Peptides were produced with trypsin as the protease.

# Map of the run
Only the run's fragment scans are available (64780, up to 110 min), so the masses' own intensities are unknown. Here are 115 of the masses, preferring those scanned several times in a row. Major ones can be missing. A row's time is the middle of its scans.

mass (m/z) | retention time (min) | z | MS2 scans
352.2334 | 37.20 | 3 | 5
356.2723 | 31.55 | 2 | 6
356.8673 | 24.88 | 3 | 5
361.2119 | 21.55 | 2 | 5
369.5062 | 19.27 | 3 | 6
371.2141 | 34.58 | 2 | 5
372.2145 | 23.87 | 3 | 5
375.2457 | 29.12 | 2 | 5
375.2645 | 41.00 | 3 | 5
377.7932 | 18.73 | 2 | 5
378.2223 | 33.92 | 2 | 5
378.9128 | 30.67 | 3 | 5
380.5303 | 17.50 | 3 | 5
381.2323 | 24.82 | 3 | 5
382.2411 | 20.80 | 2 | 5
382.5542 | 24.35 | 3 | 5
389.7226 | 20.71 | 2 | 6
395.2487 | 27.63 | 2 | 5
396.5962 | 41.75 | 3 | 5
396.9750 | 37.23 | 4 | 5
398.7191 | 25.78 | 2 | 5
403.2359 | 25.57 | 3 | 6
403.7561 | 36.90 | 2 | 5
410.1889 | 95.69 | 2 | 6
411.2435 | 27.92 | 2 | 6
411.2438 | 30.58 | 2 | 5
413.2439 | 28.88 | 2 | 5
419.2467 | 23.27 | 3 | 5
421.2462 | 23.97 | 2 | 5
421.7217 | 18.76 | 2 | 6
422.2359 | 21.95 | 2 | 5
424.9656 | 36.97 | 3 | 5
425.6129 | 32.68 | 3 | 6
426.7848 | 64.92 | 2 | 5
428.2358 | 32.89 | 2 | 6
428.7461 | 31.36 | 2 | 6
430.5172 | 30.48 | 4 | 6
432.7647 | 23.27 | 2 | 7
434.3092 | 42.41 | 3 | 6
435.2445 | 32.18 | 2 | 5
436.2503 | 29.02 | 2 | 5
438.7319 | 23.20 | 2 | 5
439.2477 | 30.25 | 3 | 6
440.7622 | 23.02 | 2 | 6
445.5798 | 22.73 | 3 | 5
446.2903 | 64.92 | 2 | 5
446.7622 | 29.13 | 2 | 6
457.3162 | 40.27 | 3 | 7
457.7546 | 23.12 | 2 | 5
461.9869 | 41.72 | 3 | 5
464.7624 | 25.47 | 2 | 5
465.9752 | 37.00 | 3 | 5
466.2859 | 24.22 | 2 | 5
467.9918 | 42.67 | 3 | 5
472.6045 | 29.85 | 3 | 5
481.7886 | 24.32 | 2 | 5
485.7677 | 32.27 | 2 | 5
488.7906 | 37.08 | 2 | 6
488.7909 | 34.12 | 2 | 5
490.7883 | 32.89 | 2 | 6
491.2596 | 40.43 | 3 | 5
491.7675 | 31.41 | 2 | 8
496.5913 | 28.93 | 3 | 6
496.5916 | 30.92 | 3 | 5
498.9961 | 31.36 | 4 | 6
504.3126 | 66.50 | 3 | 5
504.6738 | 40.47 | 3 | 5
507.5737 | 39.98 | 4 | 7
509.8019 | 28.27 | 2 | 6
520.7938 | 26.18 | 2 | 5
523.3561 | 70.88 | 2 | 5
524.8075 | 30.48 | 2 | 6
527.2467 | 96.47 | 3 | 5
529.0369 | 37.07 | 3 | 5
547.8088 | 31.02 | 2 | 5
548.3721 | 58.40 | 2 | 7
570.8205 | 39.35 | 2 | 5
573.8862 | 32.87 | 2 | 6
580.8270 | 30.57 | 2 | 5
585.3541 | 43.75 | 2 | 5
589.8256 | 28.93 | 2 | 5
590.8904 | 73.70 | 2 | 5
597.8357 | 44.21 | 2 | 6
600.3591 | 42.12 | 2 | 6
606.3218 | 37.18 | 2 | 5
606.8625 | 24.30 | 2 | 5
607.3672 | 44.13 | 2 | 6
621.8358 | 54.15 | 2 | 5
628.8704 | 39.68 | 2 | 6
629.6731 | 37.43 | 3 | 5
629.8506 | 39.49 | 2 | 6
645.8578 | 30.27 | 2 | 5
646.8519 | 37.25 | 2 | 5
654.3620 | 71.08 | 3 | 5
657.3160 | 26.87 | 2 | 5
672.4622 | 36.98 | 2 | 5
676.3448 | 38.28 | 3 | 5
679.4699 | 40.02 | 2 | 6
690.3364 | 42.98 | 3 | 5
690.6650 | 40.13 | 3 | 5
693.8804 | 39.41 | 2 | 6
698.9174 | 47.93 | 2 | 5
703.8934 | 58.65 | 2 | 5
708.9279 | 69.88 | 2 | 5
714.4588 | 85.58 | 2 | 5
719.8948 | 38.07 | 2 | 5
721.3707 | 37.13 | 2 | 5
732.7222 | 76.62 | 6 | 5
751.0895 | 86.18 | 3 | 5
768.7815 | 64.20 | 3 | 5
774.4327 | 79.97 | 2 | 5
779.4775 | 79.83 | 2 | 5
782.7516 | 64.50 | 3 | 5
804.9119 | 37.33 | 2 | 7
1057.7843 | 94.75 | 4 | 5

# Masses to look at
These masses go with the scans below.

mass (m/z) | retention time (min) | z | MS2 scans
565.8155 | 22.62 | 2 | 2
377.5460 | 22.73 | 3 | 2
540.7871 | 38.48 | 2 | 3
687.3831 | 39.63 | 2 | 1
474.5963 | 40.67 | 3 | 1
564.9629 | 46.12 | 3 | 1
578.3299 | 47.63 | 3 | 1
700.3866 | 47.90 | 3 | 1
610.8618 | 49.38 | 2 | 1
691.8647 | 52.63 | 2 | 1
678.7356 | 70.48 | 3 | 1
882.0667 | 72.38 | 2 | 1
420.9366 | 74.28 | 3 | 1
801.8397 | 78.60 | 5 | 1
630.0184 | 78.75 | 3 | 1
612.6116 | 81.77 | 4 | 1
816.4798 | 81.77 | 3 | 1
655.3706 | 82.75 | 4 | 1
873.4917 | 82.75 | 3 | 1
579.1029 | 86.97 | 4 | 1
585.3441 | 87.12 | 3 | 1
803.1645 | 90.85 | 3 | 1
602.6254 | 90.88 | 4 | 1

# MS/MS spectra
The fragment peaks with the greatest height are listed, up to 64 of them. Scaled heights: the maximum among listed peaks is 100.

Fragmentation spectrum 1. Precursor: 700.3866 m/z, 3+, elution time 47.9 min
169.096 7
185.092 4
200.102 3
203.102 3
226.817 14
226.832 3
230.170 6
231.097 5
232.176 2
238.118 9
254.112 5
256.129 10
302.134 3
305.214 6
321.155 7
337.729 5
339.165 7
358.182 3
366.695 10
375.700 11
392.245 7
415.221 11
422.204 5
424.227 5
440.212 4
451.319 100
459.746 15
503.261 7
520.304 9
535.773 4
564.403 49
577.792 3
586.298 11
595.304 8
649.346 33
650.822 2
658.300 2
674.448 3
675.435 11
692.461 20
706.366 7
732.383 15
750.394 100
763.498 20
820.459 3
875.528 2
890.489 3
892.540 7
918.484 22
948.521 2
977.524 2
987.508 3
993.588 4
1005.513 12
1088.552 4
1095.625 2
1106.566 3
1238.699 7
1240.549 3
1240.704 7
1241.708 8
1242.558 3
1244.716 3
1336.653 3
Candidate: [TMTpro]-SQETPASTTEAQIK[TMTpro]
Estimated confidence: 99%
Peak assignments: y1 (451.319), y2 (564.403), y3 (692.461), y4 (763.498), y5 (892.540), y6 (993.588), b1 (392.245), b2 (520.304), b3 (649.346), b4 (750.394), b6 (918.484), b7 (1005.513), b8 (1106.566), b10 (1336.653), y3-H2O (674.448), y3-NH3 (675.435), b4-H2O (732.383), b7-H2O (987.508), b8-H2O (1088.552), a6 (890.489), a7 (977.524), PA internal (169.096), TT-H2O internal (185.092), AQ internal (200.102), TT internal (203.102), ET internal (231.097), PAS-H2O internal (238.118), PAS internal (256.129), TEA internal (302.134), whole tag (305.214)

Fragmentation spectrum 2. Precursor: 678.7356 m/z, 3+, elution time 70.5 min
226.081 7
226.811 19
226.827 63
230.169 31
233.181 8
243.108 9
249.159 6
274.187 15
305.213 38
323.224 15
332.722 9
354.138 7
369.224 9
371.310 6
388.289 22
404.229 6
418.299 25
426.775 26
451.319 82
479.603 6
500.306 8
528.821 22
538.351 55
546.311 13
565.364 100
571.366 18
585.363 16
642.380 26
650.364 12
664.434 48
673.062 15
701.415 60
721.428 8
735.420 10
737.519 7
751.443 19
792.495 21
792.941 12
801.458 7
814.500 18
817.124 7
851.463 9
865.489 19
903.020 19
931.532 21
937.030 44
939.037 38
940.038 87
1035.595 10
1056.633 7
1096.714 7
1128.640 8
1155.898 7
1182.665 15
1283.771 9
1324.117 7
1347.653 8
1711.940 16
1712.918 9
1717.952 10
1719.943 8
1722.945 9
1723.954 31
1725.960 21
Candidate: [TMTpro]-K[TMTpro]DFGLNWNK[TMTpro]
Estimated confidence: 99%
Peak assignments: y1 (451.319), y2 (565.364), y3 (751.443), y4 (865.489), y6 (1035.595), y7 (1182.665), b1 (737.519), b2 2+ (426.775), b3 2+ (500.306), b4 (1056.633), b4 2+ (528.821), b5 2+ (585.363), b6 (1283.771), b6 2+ (642.380), b7 2+ (735.420), parent-NH3 3+ (673.062), whole tag (305.213)
Further peaks fit a co-eluting peptide: [TMTpro]-LFVQNQGQIYSK[TMTpro] (3+, m/z 678.39): y2 (538.351), b3 (664.434), y3 (701.415), b4 (792.495), y4 (814.500)

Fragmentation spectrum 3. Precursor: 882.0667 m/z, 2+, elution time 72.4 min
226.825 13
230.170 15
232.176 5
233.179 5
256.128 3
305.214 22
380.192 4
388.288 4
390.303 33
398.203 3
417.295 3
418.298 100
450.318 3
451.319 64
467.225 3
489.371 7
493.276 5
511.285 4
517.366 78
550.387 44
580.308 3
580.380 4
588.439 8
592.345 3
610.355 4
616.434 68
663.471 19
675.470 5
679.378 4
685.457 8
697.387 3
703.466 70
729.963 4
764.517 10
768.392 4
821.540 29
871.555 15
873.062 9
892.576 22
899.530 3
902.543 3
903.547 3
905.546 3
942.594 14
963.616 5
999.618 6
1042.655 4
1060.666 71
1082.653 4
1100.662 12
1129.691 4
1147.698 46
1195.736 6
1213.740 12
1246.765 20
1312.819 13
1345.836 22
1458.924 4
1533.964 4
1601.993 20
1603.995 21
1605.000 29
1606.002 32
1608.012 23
Candidate: [TMTpro]-IVVSPAAGTIVK[TMTpro]
Estimated confidence: 99%
Peak assignments: y1 (451.319), y2 (550.387), y3 (663.471), y4 (764.517), y5 (821.540), y6 (892.576), y7 (963.616), y8 (1060.666), y9 (1147.698), y10 (1246.765), y11 (1345.836), b1 (418.298), b2 (517.366), b3 (616.434), b4 (703.466), b6 (871.555), b7 (942.594), b8 (999.618), b9 (1100.662), b10 (1213.740), b11 (1312.819), y8-H2O (1042.655), y9-H2O (1129.691), b4-H2O (685.457), b9-H2O (1082.653), b10-H2O (1195.736), a1 (390.303), a2 (489.371), a3 (588.439), a4 (675.470), parent-H2O 2+ (873.062), SPA internal (256.128), PAAGT internal (398.203), PAAGTI internal (511.285), whole tag (305.214)

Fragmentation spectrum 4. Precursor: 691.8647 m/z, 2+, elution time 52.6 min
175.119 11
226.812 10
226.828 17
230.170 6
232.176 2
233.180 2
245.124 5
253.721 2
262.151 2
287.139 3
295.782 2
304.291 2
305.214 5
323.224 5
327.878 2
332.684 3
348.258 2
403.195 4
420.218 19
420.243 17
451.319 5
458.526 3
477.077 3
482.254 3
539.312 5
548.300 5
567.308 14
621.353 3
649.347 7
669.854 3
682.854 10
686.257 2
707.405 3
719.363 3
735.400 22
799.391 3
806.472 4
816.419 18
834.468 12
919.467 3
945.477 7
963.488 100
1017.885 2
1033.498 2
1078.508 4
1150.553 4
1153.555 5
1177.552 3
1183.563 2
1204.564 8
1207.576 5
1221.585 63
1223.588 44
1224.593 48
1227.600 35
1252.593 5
Candidate: [TMTpro]-DFPAVEGTSR
Estimated confidence: 99%
Peak assignments: y1 (175.119), y2 (262.151), y4 (420.218), y7 (719.363), y8 (816.419), y9 (963.488), b1 (420.243), b2 (567.308), b4 (735.400), b5 (834.468), y2-NH3 (245.124), y4-NH3 (403.195), y8-NH3 (799.391), y9-H2O (945.477), a2 (539.312), a4 (707.405), a5 (806.472), parent-H2O 2+ (682.854), whole tag (305.214)

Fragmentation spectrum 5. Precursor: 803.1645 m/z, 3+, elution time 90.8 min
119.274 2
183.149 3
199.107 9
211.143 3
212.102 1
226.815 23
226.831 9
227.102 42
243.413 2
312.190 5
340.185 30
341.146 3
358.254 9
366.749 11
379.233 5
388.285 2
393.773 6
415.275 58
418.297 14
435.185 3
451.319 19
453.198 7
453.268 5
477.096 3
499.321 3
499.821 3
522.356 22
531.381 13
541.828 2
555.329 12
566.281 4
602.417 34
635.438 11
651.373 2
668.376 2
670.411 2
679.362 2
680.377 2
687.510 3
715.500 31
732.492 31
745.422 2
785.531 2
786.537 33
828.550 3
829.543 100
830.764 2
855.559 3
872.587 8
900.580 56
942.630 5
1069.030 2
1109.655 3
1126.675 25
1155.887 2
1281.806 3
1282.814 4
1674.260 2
Candidate: [TMTpro]-ILALANPEPEILPPLAK[TMTpro]
Estimated confidence: 99%
Peak assignments: y1 (451.319), y2 (522.356), y3 (635.438), y4 (732.492), y4 2+ (366.749), y5 (829.543), y5 2+ (415.275), y6 (942.630), y9 (1281.806), b1 (418.297), b2 (531.381), b3 (602.417), b4 (715.500), b5 (786.537), b6 (900.580), b8 (1126.675), b8-NH3 (1109.655), a4 (687.510), a6 (872.587), LP-CO internal (183.149), PE-CO internal (199.107), LP internal (211.143), NP internal (212.102), PE internal (227.102), PEI internal (340.185), NPE internal (341.146), PPLA internal (379.233), PEPE internal (453.198), PEIL internal (453.268), PEPEI internal (566.281), PEPEIL internal (679.362), y9 M+1 (1282.814)

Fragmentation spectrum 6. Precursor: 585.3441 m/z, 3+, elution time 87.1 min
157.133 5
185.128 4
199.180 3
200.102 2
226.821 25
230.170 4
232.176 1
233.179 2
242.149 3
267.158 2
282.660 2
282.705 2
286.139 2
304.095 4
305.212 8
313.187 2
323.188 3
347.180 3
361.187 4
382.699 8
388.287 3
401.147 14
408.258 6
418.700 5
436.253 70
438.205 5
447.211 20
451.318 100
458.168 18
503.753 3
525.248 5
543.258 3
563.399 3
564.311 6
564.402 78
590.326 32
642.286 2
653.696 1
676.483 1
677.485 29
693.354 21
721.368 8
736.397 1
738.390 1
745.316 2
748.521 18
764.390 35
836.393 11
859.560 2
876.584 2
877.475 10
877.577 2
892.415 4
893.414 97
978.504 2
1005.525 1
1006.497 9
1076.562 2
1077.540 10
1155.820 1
Candidate: [TMTpro]-MPGMDGLALLK[TMTpro]
Estimated confidence: 99%
Peak assignments: y1 (451.318), y2 (564.402), y2 2+ (282.705), y3 (677.485), y4 (748.521), b1 (436.253), b3 (590.326), b4 (721.368), b5 (836.393), b6 (893.414), b7 (1006.497), b8 (1077.540), a1 (408.258), a7 (978.504), LA-CO internal (157.133), LA internal (185.128), GLA internal (242.149), DGL internal (286.139), GMD internal (304.095), PGMD internal (401.147), PGMDG internal (458.168), whole tag (305.212)

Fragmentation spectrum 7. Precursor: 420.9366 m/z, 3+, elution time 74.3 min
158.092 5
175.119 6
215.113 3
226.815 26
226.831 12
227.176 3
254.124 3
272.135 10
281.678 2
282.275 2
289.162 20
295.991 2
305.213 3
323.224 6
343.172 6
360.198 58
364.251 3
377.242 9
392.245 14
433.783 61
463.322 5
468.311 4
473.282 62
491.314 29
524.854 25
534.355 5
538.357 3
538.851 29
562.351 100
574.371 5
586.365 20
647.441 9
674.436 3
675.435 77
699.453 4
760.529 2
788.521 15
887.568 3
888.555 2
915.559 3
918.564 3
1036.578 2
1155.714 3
Candidate: [TMTpro]-SVALILAGGR
Estimated confidence: 99%
Peak assignments: y1 (175.119), y3 (289.162), y4 (360.198), y5 (473.282), y6 (586.365), y7 (699.453), b1 (392.245), b2 (491.314), b3 (562.351), b4 (675.435), b5 (788.521), y1-NH3 (158.092), y2-NH3 (215.113), y3-NH3 (272.135), y4-NH3 (343.172), a1 (364.251), a2 (463.322), a3 (534.355), a4 (647.441), LI internal (227.176), whole tag (305.213)

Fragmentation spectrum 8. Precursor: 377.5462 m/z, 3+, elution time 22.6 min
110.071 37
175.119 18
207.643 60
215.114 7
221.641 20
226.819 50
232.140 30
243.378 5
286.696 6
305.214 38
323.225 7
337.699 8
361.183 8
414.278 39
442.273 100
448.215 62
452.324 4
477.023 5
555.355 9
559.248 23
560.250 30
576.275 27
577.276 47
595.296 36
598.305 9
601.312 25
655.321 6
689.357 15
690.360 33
Candidate: [TMTpro]-HLQSEGR
Estimated confidence: 99%
Peak assignments: y1 (175.119), y2 (232.140), y3 (361.183), y4 (448.215), y5 (576.275), y6 (689.357), b1 (442.273), b1 2+ (221.641), b2 (555.355), y2-NH3 (215.114), y5-NH3 (559.248), a1 (414.278), immonium H (110.071), whole tag (305.214)

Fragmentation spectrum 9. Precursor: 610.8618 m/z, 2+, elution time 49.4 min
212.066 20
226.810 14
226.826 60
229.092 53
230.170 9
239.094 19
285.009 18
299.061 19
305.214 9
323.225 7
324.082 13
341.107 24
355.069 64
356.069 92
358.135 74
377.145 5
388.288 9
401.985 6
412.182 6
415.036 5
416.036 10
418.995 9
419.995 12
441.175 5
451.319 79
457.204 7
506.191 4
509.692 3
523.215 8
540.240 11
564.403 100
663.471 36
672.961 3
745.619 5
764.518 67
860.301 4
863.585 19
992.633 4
Candidate: NNEVTVLK[TMTpro]
Estimated confidence: 99%
Peak assignments: y1 (451.319), y2 (564.403), y3 (663.471), y4 (764.518), y5 (863.585), y6 (992.633), b2 (229.092), b3 (358.135), b4 (457.204), b2-NH3 (212.066), b3-NH3 (341.107), b5-H2O (540.240), whole tag (305.214)

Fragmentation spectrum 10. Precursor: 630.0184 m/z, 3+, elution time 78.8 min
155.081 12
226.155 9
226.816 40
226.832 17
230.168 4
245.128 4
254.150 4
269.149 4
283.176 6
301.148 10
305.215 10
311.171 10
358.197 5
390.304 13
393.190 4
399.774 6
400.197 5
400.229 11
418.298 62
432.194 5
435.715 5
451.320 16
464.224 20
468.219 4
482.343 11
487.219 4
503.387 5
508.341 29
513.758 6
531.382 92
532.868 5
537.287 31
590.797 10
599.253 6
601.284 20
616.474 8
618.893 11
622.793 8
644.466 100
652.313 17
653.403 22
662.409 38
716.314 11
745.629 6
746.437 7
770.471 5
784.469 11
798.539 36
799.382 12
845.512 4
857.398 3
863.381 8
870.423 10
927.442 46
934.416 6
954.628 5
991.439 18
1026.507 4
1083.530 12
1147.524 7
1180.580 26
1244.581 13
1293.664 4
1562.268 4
Candidate: [TMTpro]-IILPGVGAFDHAM[Oxidation]AR
Estimated confidence: 99%
Peak assignments: y3 (393.190), y4 (464.224), y5 (601.284), y5 2+ (301.148), y6 (716.314), y7 (863.381), y7 2+ (432.194), y8 (934.416), y9 (991.439), y11 (1147.524), y12 (1244.581), y12 2+ (622.793), b1 (418.298), b2 (531.382), b3 (644.466), b5 (798.539), b7 (954.628), y4-CH4SO (400.229), y5-CH4SO (537.287), y5-CH4SO 2+ (269.149), y6-CH4SO (652.313), y7-CH4SO (799.382), y7-CH4SO 2+ (400.197), y8-CH4SO (870.423), y9-CH4SO (927.442), y9-H2O 2+ (487.219), y10-CH4SO (1026.507), y11-CH4SO (1083.530), y12-CH4SO (1180.580), y12-CH4SO 2+ (590.797), y13-CH4SO (1293.664), a1 (390.304), a2 (503.387), a3 (616.474), PG internal (155.081), PGV internal (254.150), PGVG internal (311.171), whole tag (305.215)

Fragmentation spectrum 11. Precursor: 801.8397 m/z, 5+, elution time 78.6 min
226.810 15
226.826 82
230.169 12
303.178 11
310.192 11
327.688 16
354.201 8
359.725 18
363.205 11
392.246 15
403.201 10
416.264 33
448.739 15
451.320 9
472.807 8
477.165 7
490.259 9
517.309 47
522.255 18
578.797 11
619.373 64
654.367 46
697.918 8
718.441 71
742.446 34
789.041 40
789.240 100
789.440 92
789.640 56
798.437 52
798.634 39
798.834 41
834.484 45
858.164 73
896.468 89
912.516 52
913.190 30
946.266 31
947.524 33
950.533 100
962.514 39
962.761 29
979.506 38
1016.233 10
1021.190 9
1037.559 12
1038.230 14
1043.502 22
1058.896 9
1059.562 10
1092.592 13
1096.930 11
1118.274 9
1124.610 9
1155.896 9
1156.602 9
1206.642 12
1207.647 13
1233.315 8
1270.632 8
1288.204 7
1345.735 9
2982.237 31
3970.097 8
Candidate: [TMTpro]-SLNVLLGK[TMTpro]DEK[TMTpro]DFEAYNLM[Oxidation]GNAHTLQR
Estimated confidence: 99%
Peak assignments: y2 (303.178), y3 (416.264), y4 (517.309), y5 (654.367), y5 2+ (327.688), y6 2+ (363.205), y8 (896.468), y8 2+ (448.739), y9 (1043.502), y9 2+ (522.255), y10 2+ (578.797), y11 (1270.632), y21 3+ (1021.190), y22 3+ (1058.896), b1 (392.246), b3 (619.373), b4 (718.441), b12 3+ (742.446), b14 3+ (834.484), b15 3+ (858.164), b16 3+ (912.516), b17 3+ (950.533), y6-H2O 2+ (354.201), y9-CH4SO (979.506), y9-CH4SO 2+ (490.259), y10-CH4SO (1092.592), parent-CH4SO 5+ (789.041), parent-NH3 5+ (798.437), parent-CH4SO 5+ M+1 (789.240), parent-CH4SO 5+ M+2 (789.440), parent-CH4SO 5+ M+3 (789.640), parent-NH3 5+ M+1 (798.634), parent-NH3 5+ M+2 (798.834)

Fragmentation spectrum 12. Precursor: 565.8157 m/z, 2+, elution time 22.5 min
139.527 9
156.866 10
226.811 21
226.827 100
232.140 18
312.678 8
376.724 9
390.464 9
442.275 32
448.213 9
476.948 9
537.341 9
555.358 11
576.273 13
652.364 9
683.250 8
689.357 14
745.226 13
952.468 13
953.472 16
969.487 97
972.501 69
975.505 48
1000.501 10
The same neutral mass as scan 8, at another charge and at about the same time. Recurring here: that scan's b1, b2, y2, y4, y5 and y6.
Candidate: [TMTpro]-HLQSEGR
Estimated confidence: 98%
Peak assignments: y2 (232.140), y4 (448.213), y5 (576.273), y6 (689.357), b1 (442.275), b2 (555.358), b2-H2O (537.341), b4-H2O 2+ (376.724)

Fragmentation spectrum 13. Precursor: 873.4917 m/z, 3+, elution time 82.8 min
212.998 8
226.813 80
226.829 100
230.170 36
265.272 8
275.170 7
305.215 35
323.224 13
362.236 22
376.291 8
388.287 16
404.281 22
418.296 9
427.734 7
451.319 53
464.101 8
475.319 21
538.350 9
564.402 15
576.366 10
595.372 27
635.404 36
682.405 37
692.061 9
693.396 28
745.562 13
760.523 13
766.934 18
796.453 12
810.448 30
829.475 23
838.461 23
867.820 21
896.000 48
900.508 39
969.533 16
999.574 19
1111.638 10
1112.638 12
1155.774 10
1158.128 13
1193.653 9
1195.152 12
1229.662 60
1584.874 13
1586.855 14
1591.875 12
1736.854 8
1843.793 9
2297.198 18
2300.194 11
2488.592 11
Candidate: [TMTpro]-GLTFDK[TMTpro]DFSVAFSGSK[TMTpro]
Estimated confidence: 99%
Peak assignments: y1 (451.319), y2 (538.350), y3 (595.372), y4 (682.405), y5 (829.475), y6 (900.508), y7 (999.574), b1 (362.236), b2 (475.319), b3 (576.366), b5 (838.461), b7 2+ (693.396), b8 2+ (766.934), b9 2+ (810.448), parent-NH3 3+ (867.820), TFDK[TMTpro] internal (796.453), whole tag (305.215)

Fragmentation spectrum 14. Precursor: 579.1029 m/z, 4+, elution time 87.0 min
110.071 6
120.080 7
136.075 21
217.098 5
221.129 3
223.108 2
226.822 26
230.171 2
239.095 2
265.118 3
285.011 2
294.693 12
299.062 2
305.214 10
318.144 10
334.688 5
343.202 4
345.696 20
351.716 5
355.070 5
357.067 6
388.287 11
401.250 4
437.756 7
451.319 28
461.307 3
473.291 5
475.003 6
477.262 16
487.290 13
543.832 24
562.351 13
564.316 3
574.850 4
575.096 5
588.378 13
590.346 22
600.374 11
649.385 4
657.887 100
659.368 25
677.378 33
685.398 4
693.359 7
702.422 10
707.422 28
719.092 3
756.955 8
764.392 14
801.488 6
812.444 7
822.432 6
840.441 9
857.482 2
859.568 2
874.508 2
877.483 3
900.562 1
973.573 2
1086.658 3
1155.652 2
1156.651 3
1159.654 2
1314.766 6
Candidate: [TMTpro]-RNDIAVLLDVVVNHK[TMTpro]
Estimated confidence: 99%
Peak assignments: y1 (451.319), y2 (588.378), y2 2+ (294.693), y3 (702.422), y3 2+ (351.716), y4 (801.488), y4 2+ (401.250), y5 (900.562), b3 2+ (345.696), b5 (874.508), b5 2+ (437.756), b6 (973.573), b6 2+ (487.290), b7 (1086.658), b7 2+ (543.832), b8 2+ (600.374), b9 (1314.766), b9 2+ (657.887), b10 2+ (707.422), b11 2+ (756.955), y3-NH3 (685.398), y3-NH3 2+ (343.202), b5-NH3 (857.482), parent-NH3 4+ (574.850), immonium H (110.071), whole tag (305.214), parent-NH3 4+ M+1 (575.096)

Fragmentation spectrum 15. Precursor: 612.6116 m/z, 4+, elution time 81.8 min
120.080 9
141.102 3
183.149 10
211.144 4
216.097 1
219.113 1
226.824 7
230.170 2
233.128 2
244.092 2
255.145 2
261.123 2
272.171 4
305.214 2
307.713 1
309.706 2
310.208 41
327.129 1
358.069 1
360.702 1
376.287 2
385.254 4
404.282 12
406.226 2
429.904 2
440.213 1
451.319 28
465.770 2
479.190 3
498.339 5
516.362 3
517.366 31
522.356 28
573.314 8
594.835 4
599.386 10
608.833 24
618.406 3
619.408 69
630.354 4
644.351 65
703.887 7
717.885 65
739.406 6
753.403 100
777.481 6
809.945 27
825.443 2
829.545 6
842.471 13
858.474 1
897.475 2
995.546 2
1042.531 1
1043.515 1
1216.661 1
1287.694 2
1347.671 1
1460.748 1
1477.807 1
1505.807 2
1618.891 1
Candidate: [TMTpro]-SGRDPISQAAFALPLPAK[TMTpro]
Estimated confidence: 99%
Peak assignments: y1 (451.319), y2 (522.356), y3 (619.408), y3 2+ (310.208), y5 (829.545), b4 2+ (360.702), b6 2+ (465.770), b8 2+ (573.314), b9 (1216.661), b9 2+ (608.833), b10 (1287.694), b10 2+ (644.351), b11 2+ (717.885), b12 (1505.807), b12 2+ (753.403), b13 (1618.891), b13 2+ (809.945), b14 2+ (858.474), a12 (1477.807), PI-CO internal (183.149), PI internal (211.144), SQ internal (216.097), AF internal (219.113), immonium F (120.080), whole tag (305.214)

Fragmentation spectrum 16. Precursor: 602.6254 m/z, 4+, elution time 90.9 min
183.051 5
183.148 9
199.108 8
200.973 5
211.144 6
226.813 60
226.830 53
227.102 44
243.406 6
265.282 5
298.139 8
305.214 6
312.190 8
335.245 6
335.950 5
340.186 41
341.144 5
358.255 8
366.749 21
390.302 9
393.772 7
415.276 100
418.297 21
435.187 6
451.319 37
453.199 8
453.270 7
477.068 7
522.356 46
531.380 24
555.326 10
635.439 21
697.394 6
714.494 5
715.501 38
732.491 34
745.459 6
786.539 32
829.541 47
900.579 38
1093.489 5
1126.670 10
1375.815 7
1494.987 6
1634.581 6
The same neutral mass as scan 5, at another charge and at about the same time. The peaks in common include that scan's b8, y1, y2, y3, y4, y4 2+, y5 and y5 2+.
Candidate: [TMTpro]-ILALANPEPEILPPLAK[TMTpro]
Estimated confidence: 99%
Peak assignments: y1 (451.319), y2 (522.356), y3 (635.439), y4 (732.491), y4 2+ (366.749), y5 (829.541), y5 2+ (415.276), b1 (418.297), b2 (531.380), b4 (715.501), b5 (786.539), b6 (900.579), b8 (1126.670), a1 (390.302), LP-CO internal (183.148), PE-CO internal (199.108), LP internal (211.144), PE internal (227.102), PEI internal (340.186), NPE internal (341.144), PEPE internal (453.199), PEIL internal (453.270), whole tag (305.214)

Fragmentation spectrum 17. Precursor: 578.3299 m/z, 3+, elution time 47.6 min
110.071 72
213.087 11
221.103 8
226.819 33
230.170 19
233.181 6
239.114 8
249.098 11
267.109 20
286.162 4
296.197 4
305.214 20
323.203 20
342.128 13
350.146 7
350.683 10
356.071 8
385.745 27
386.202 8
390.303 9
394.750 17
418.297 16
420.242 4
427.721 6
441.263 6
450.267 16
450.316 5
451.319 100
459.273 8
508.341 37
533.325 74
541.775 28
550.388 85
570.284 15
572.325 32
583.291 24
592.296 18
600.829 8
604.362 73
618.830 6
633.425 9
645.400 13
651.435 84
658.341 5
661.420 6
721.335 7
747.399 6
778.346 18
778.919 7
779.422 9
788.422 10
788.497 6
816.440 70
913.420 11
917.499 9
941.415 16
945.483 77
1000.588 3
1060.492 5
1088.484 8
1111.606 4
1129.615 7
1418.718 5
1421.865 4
Candidate: [TMTpro]-IDAPDEHTVK[TMTpro]
Estimated confidence: 99%
Peak assignments: y1 (451.319), y2 (550.388), y3 (651.435), y4 (788.497), y4 2+ (394.750), y5 2+ (459.273), y7 (1129.615), y8 2+ (600.829), y9 2+ (658.341), b1 (418.297), b2 (533.325), b3 (604.362), b5 (816.440), b6 (945.483), b7 2+ (541.775), b8 2+ (592.296), y3-H2O (633.425), y4-H2O 2+ (385.745), y5-H2O 2+ (450.267), y7-H2O (1111.606), b8-H2O 2+ (583.291), a1 (390.303), parent-H2O 3+ (572.325), PD internal (213.087), HT-H2O internal (221.103), HT internal (239.114), EH-H2O internal (249.098), EH internal (267.109), PDE internal (342.128), immonium H (110.071), whole tag (305.214)
Further peaks fit a co-eluting peptide: [TMTpro]-DGEDGYFHGK[TMTpro] (3+, m/z 578.30): y2 (508.341), y3 (645.400), b4 (721.335), b6 (941.415), b7 (1088.484)

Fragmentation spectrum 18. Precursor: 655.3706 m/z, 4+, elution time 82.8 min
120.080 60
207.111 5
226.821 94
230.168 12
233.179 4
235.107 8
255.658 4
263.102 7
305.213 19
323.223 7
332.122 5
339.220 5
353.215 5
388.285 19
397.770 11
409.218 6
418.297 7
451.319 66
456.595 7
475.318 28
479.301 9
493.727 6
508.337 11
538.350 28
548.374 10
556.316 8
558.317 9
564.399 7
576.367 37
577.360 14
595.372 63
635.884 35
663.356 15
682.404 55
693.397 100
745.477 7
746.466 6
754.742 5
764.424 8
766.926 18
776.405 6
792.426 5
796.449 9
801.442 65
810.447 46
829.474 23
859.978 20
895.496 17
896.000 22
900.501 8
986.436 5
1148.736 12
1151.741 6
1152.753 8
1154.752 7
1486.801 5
The same neutral mass as scan 13, in a different charge state and at about the same time. Shared peaks include scan 13's b8 2+, b9 2+, y1, y2, y3, y4, y5 and y6.
Candidate: [TMTpro]-GLTFDK[TMTpro]DFSVAFSGSK[TMTpro]
Estimated confidence: 99%
Peak assignments: y1 (451.319), y2 (538.350), y3 (595.372), y4 (682.404), y5 (829.474), y6 (900.501), b2 (475.318), b3 (576.367), b6 2+ (635.884), b7 2+ (693.397), b8 2+ (766.926), b9 2+ (810.447), b10 2+ (859.978), b11 2+ (895.496), y3-H2O (577.360), b9-H2O 2+ (801.442), a3 (548.374), FS-CO internal (207.111), FS internal (235.107), FD internal (263.102), DK[TMTpro]D internal (663.356), TFDK[TMTpro] internal (796.449), immonium F (120.080), whole tag (305.213), b11 2+ M+1 (896.000)

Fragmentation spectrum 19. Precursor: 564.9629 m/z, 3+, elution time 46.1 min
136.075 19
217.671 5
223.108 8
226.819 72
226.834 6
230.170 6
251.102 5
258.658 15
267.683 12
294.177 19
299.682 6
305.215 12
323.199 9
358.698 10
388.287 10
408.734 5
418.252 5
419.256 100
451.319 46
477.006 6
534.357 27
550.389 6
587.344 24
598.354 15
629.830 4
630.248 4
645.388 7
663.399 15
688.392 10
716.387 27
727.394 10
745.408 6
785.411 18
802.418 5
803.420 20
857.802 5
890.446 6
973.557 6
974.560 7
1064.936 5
Candidate: [TMTpro]-NPAESYEM[Oxidation]K[TMTpro]
Estimated confidence: 99%
Peak assignments: y1 (451.319), y2 (598.354), y2 2+ (299.682), y3 (727.394), b1 (419.256), b3 (587.344), b4 (716.387), b5 (803.420), y2-CH4SO (534.357), y2-CH4SO 2+ (267.683), y3-CH4SO (663.399), b5-H2O (785.411), a4 (688.392), SY-CO internal (223.108), SY internal (251.102), immonium Y (136.075), whole tag (305.215)

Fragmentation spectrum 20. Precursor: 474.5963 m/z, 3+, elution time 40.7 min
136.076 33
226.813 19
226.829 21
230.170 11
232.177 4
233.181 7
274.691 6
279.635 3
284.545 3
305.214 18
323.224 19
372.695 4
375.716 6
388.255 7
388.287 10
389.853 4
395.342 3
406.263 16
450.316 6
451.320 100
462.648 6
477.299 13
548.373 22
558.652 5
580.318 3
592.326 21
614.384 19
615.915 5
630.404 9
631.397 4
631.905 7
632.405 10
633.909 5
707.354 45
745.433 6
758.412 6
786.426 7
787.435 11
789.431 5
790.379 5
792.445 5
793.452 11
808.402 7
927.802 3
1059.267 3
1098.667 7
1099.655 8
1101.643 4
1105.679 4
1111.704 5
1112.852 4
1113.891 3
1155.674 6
Candidate: [TMTpro]-TADDTYK[TMTpro]
Estimated confidence: 98%
Peak assignments: y1 (451.320), y2 (614.384), b1 (406.263), b2 (477.299), b3 (592.326), b4 (707.354), b5 (808.402), immonium Y (136.076), whole tag (305.214)

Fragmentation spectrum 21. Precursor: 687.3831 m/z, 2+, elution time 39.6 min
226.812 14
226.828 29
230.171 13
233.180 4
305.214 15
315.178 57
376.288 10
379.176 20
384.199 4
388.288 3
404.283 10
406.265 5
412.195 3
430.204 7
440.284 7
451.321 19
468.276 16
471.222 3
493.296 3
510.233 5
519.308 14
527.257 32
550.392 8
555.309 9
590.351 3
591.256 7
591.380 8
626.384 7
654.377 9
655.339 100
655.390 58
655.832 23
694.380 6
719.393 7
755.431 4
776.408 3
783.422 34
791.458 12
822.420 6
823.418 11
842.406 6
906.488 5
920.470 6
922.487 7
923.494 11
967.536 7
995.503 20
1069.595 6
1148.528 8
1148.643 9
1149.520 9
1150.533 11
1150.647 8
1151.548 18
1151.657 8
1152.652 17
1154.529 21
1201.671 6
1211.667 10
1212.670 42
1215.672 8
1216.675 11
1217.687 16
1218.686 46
Candidate: [TMTpro]-VDAEGM[Oxidation]K[TMTpro]
Estimated confidence: 90%
Peak assignments: y1 (451.321), y3 (655.390), b1 (404.283), b2 (519.308), b3 (590.351), b4 (719.393), b5 (776.408), y3-CH4SO (591.380), y4-NH3 2+ (384.199), y5-CH4SO (791.458), y6-CH4SO (906.488), a1 (376.288), whole tag (305.214)

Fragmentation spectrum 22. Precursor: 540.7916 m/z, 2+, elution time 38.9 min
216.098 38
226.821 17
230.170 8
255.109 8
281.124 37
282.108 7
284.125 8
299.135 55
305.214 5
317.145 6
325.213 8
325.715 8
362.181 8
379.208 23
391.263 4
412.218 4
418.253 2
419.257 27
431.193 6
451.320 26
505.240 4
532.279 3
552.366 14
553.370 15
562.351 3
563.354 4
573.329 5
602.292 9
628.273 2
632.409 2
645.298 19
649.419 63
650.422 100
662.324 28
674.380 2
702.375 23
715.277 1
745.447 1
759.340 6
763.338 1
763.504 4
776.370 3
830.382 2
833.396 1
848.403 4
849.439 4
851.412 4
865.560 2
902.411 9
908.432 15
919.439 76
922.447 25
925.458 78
Candidate: [TMTpro]-NPGEFGR
Estimated confidence: 35%
Other contenders: other 65%
Peak assignments: y3 (379.208), y6 (662.324), b1 (419.257), b3 (573.329), b4 (702.375), b5 (849.439), y3-NH3 (362.181), y6-NH3 (645.298), a1 (391.263), a4 (674.380), parent-NH3 2+ (532.279), whole tag (305.214)

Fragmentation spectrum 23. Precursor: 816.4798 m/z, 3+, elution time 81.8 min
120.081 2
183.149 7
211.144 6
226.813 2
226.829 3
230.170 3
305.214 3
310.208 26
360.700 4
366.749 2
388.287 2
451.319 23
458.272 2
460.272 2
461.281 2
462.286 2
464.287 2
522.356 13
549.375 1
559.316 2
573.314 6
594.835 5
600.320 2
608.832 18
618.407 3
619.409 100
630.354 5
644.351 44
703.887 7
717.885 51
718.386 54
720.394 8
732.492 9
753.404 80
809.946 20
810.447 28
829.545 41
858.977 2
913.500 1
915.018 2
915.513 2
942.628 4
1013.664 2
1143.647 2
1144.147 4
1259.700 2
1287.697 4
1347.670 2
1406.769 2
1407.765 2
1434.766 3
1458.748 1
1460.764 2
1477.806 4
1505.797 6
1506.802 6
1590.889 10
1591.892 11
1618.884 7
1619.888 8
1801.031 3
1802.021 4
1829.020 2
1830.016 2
Same neutral mass as scan 15, in a different charge state and at about the same time. Recurring here: scan 15's b12 2+, b13, b13 2+, y1, y2, y3, y3 2+ and y5.
Candidate: [TMTpro]-SGRDPISQAAFALPLPAK[TMTpro]
Estimated confidence: 99%
Peak assignments: y1 (451.319), y2 (522.356), y3 (619.409), y3 2+ (310.208), y4 (732.492), y4 2+ (366.749), y5 (829.545), y6 (942.628), y7 (1013.664), b4 (720.394), b4 2+ (360.700), b8 2+ (573.314), b9 2+ (608.832), b10 (1287.697), b10 2+ (644.351), b11 (1434.766), b11 2+ (717.885), b12 (1505.797), b12 2+ (753.404), b13 (1618.884), b13 2+ (809.946), b15 (1829.020), b15 2+ (915.018), b6-NH3 (913.500), b9-NH3 2+ (600.320), a10 (1259.700), a11 (1406.769), a12 (1477.806), a13 (1590.889), a15 (1801.031), PI-CO internal (183.149), PI internal (211.144), immonium F (120.081), whole tag (305.214), b11 2+ M+1 (718.386), b13 2+ M+1 (810.447), b15 2+ M+1 (915.513), a11 M+1 (1407.765), b12 M+1 (1506.802), a13 M+1 (1591.892), b13 M+1 (1619.888), a15 M+1 (1802.021), b15 M+1 (1830.016)

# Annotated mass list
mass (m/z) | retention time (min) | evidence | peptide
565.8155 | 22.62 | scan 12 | [TMTpro]-HLQSEGR
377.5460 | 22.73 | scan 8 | [TMTpro]-HLQSEGR
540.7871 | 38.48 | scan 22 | [TMTpro]-NPGEFGR (only a guess)
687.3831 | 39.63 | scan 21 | [TMTpro]-VDAEGM[Oxidation]K[TMTpro]
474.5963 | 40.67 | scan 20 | [TMTpro]-TADDTYK[TMTpro]
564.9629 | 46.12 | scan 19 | [TMTpro]-NPAESYEM[Oxidation]K[TMTpro]
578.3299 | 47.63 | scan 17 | [TMTpro]-IDAPDEHTVK[TMTpro]
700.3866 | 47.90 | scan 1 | [TMTpro]-SQETPASTTEAQIK[TMTpro]
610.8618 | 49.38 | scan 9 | NNEVTVLK[TMTpro]
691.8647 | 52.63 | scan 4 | [TMTpro]-DFPAVEGTSR
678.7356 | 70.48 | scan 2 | [TMTpro]-K[TMTpro]DFGLNWNK[TMTpro]
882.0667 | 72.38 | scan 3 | [TMTpro]-IVVSPAAGTIVK[TMTpro]
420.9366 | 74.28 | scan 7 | [TMTpro]-SVALILAGGR
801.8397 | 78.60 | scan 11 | [TMTpro]-SLNVLLGK[TMTpro]DEK[TMTpro]DFEAYNLM[Oxidation]GNAHTLQR
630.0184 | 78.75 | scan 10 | [TMTpro]-IILPGVGAFDHAM[Oxidation]AR
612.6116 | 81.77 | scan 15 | [TMTpro]-SGRDPISQAAFALPLPAK[TMTpro]
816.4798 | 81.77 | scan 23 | [TMTpro]-SGRDPISQAAFALPLPAK[TMTpro]
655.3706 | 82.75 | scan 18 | [TMTpro]-GLTFDK[TMTpro]DFSVAFSGSK[TMTpro]
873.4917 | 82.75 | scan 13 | [TMTpro]-GLTFDK[TMTpro]DFSVAFSGSK[TMTpro]
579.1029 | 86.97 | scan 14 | [TMTpro]-RNDIAVLLDVVVNHK[TMTpro]
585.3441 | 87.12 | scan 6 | [TMTpro]-MPGMDGLALLK[TMTpro]
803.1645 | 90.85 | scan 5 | [TMTpro]-ILALANPEPEILPPLAK[TMTpro]
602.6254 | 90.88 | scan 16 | [TMTpro]-ILALANPEPEILPPLAK[TMTpro]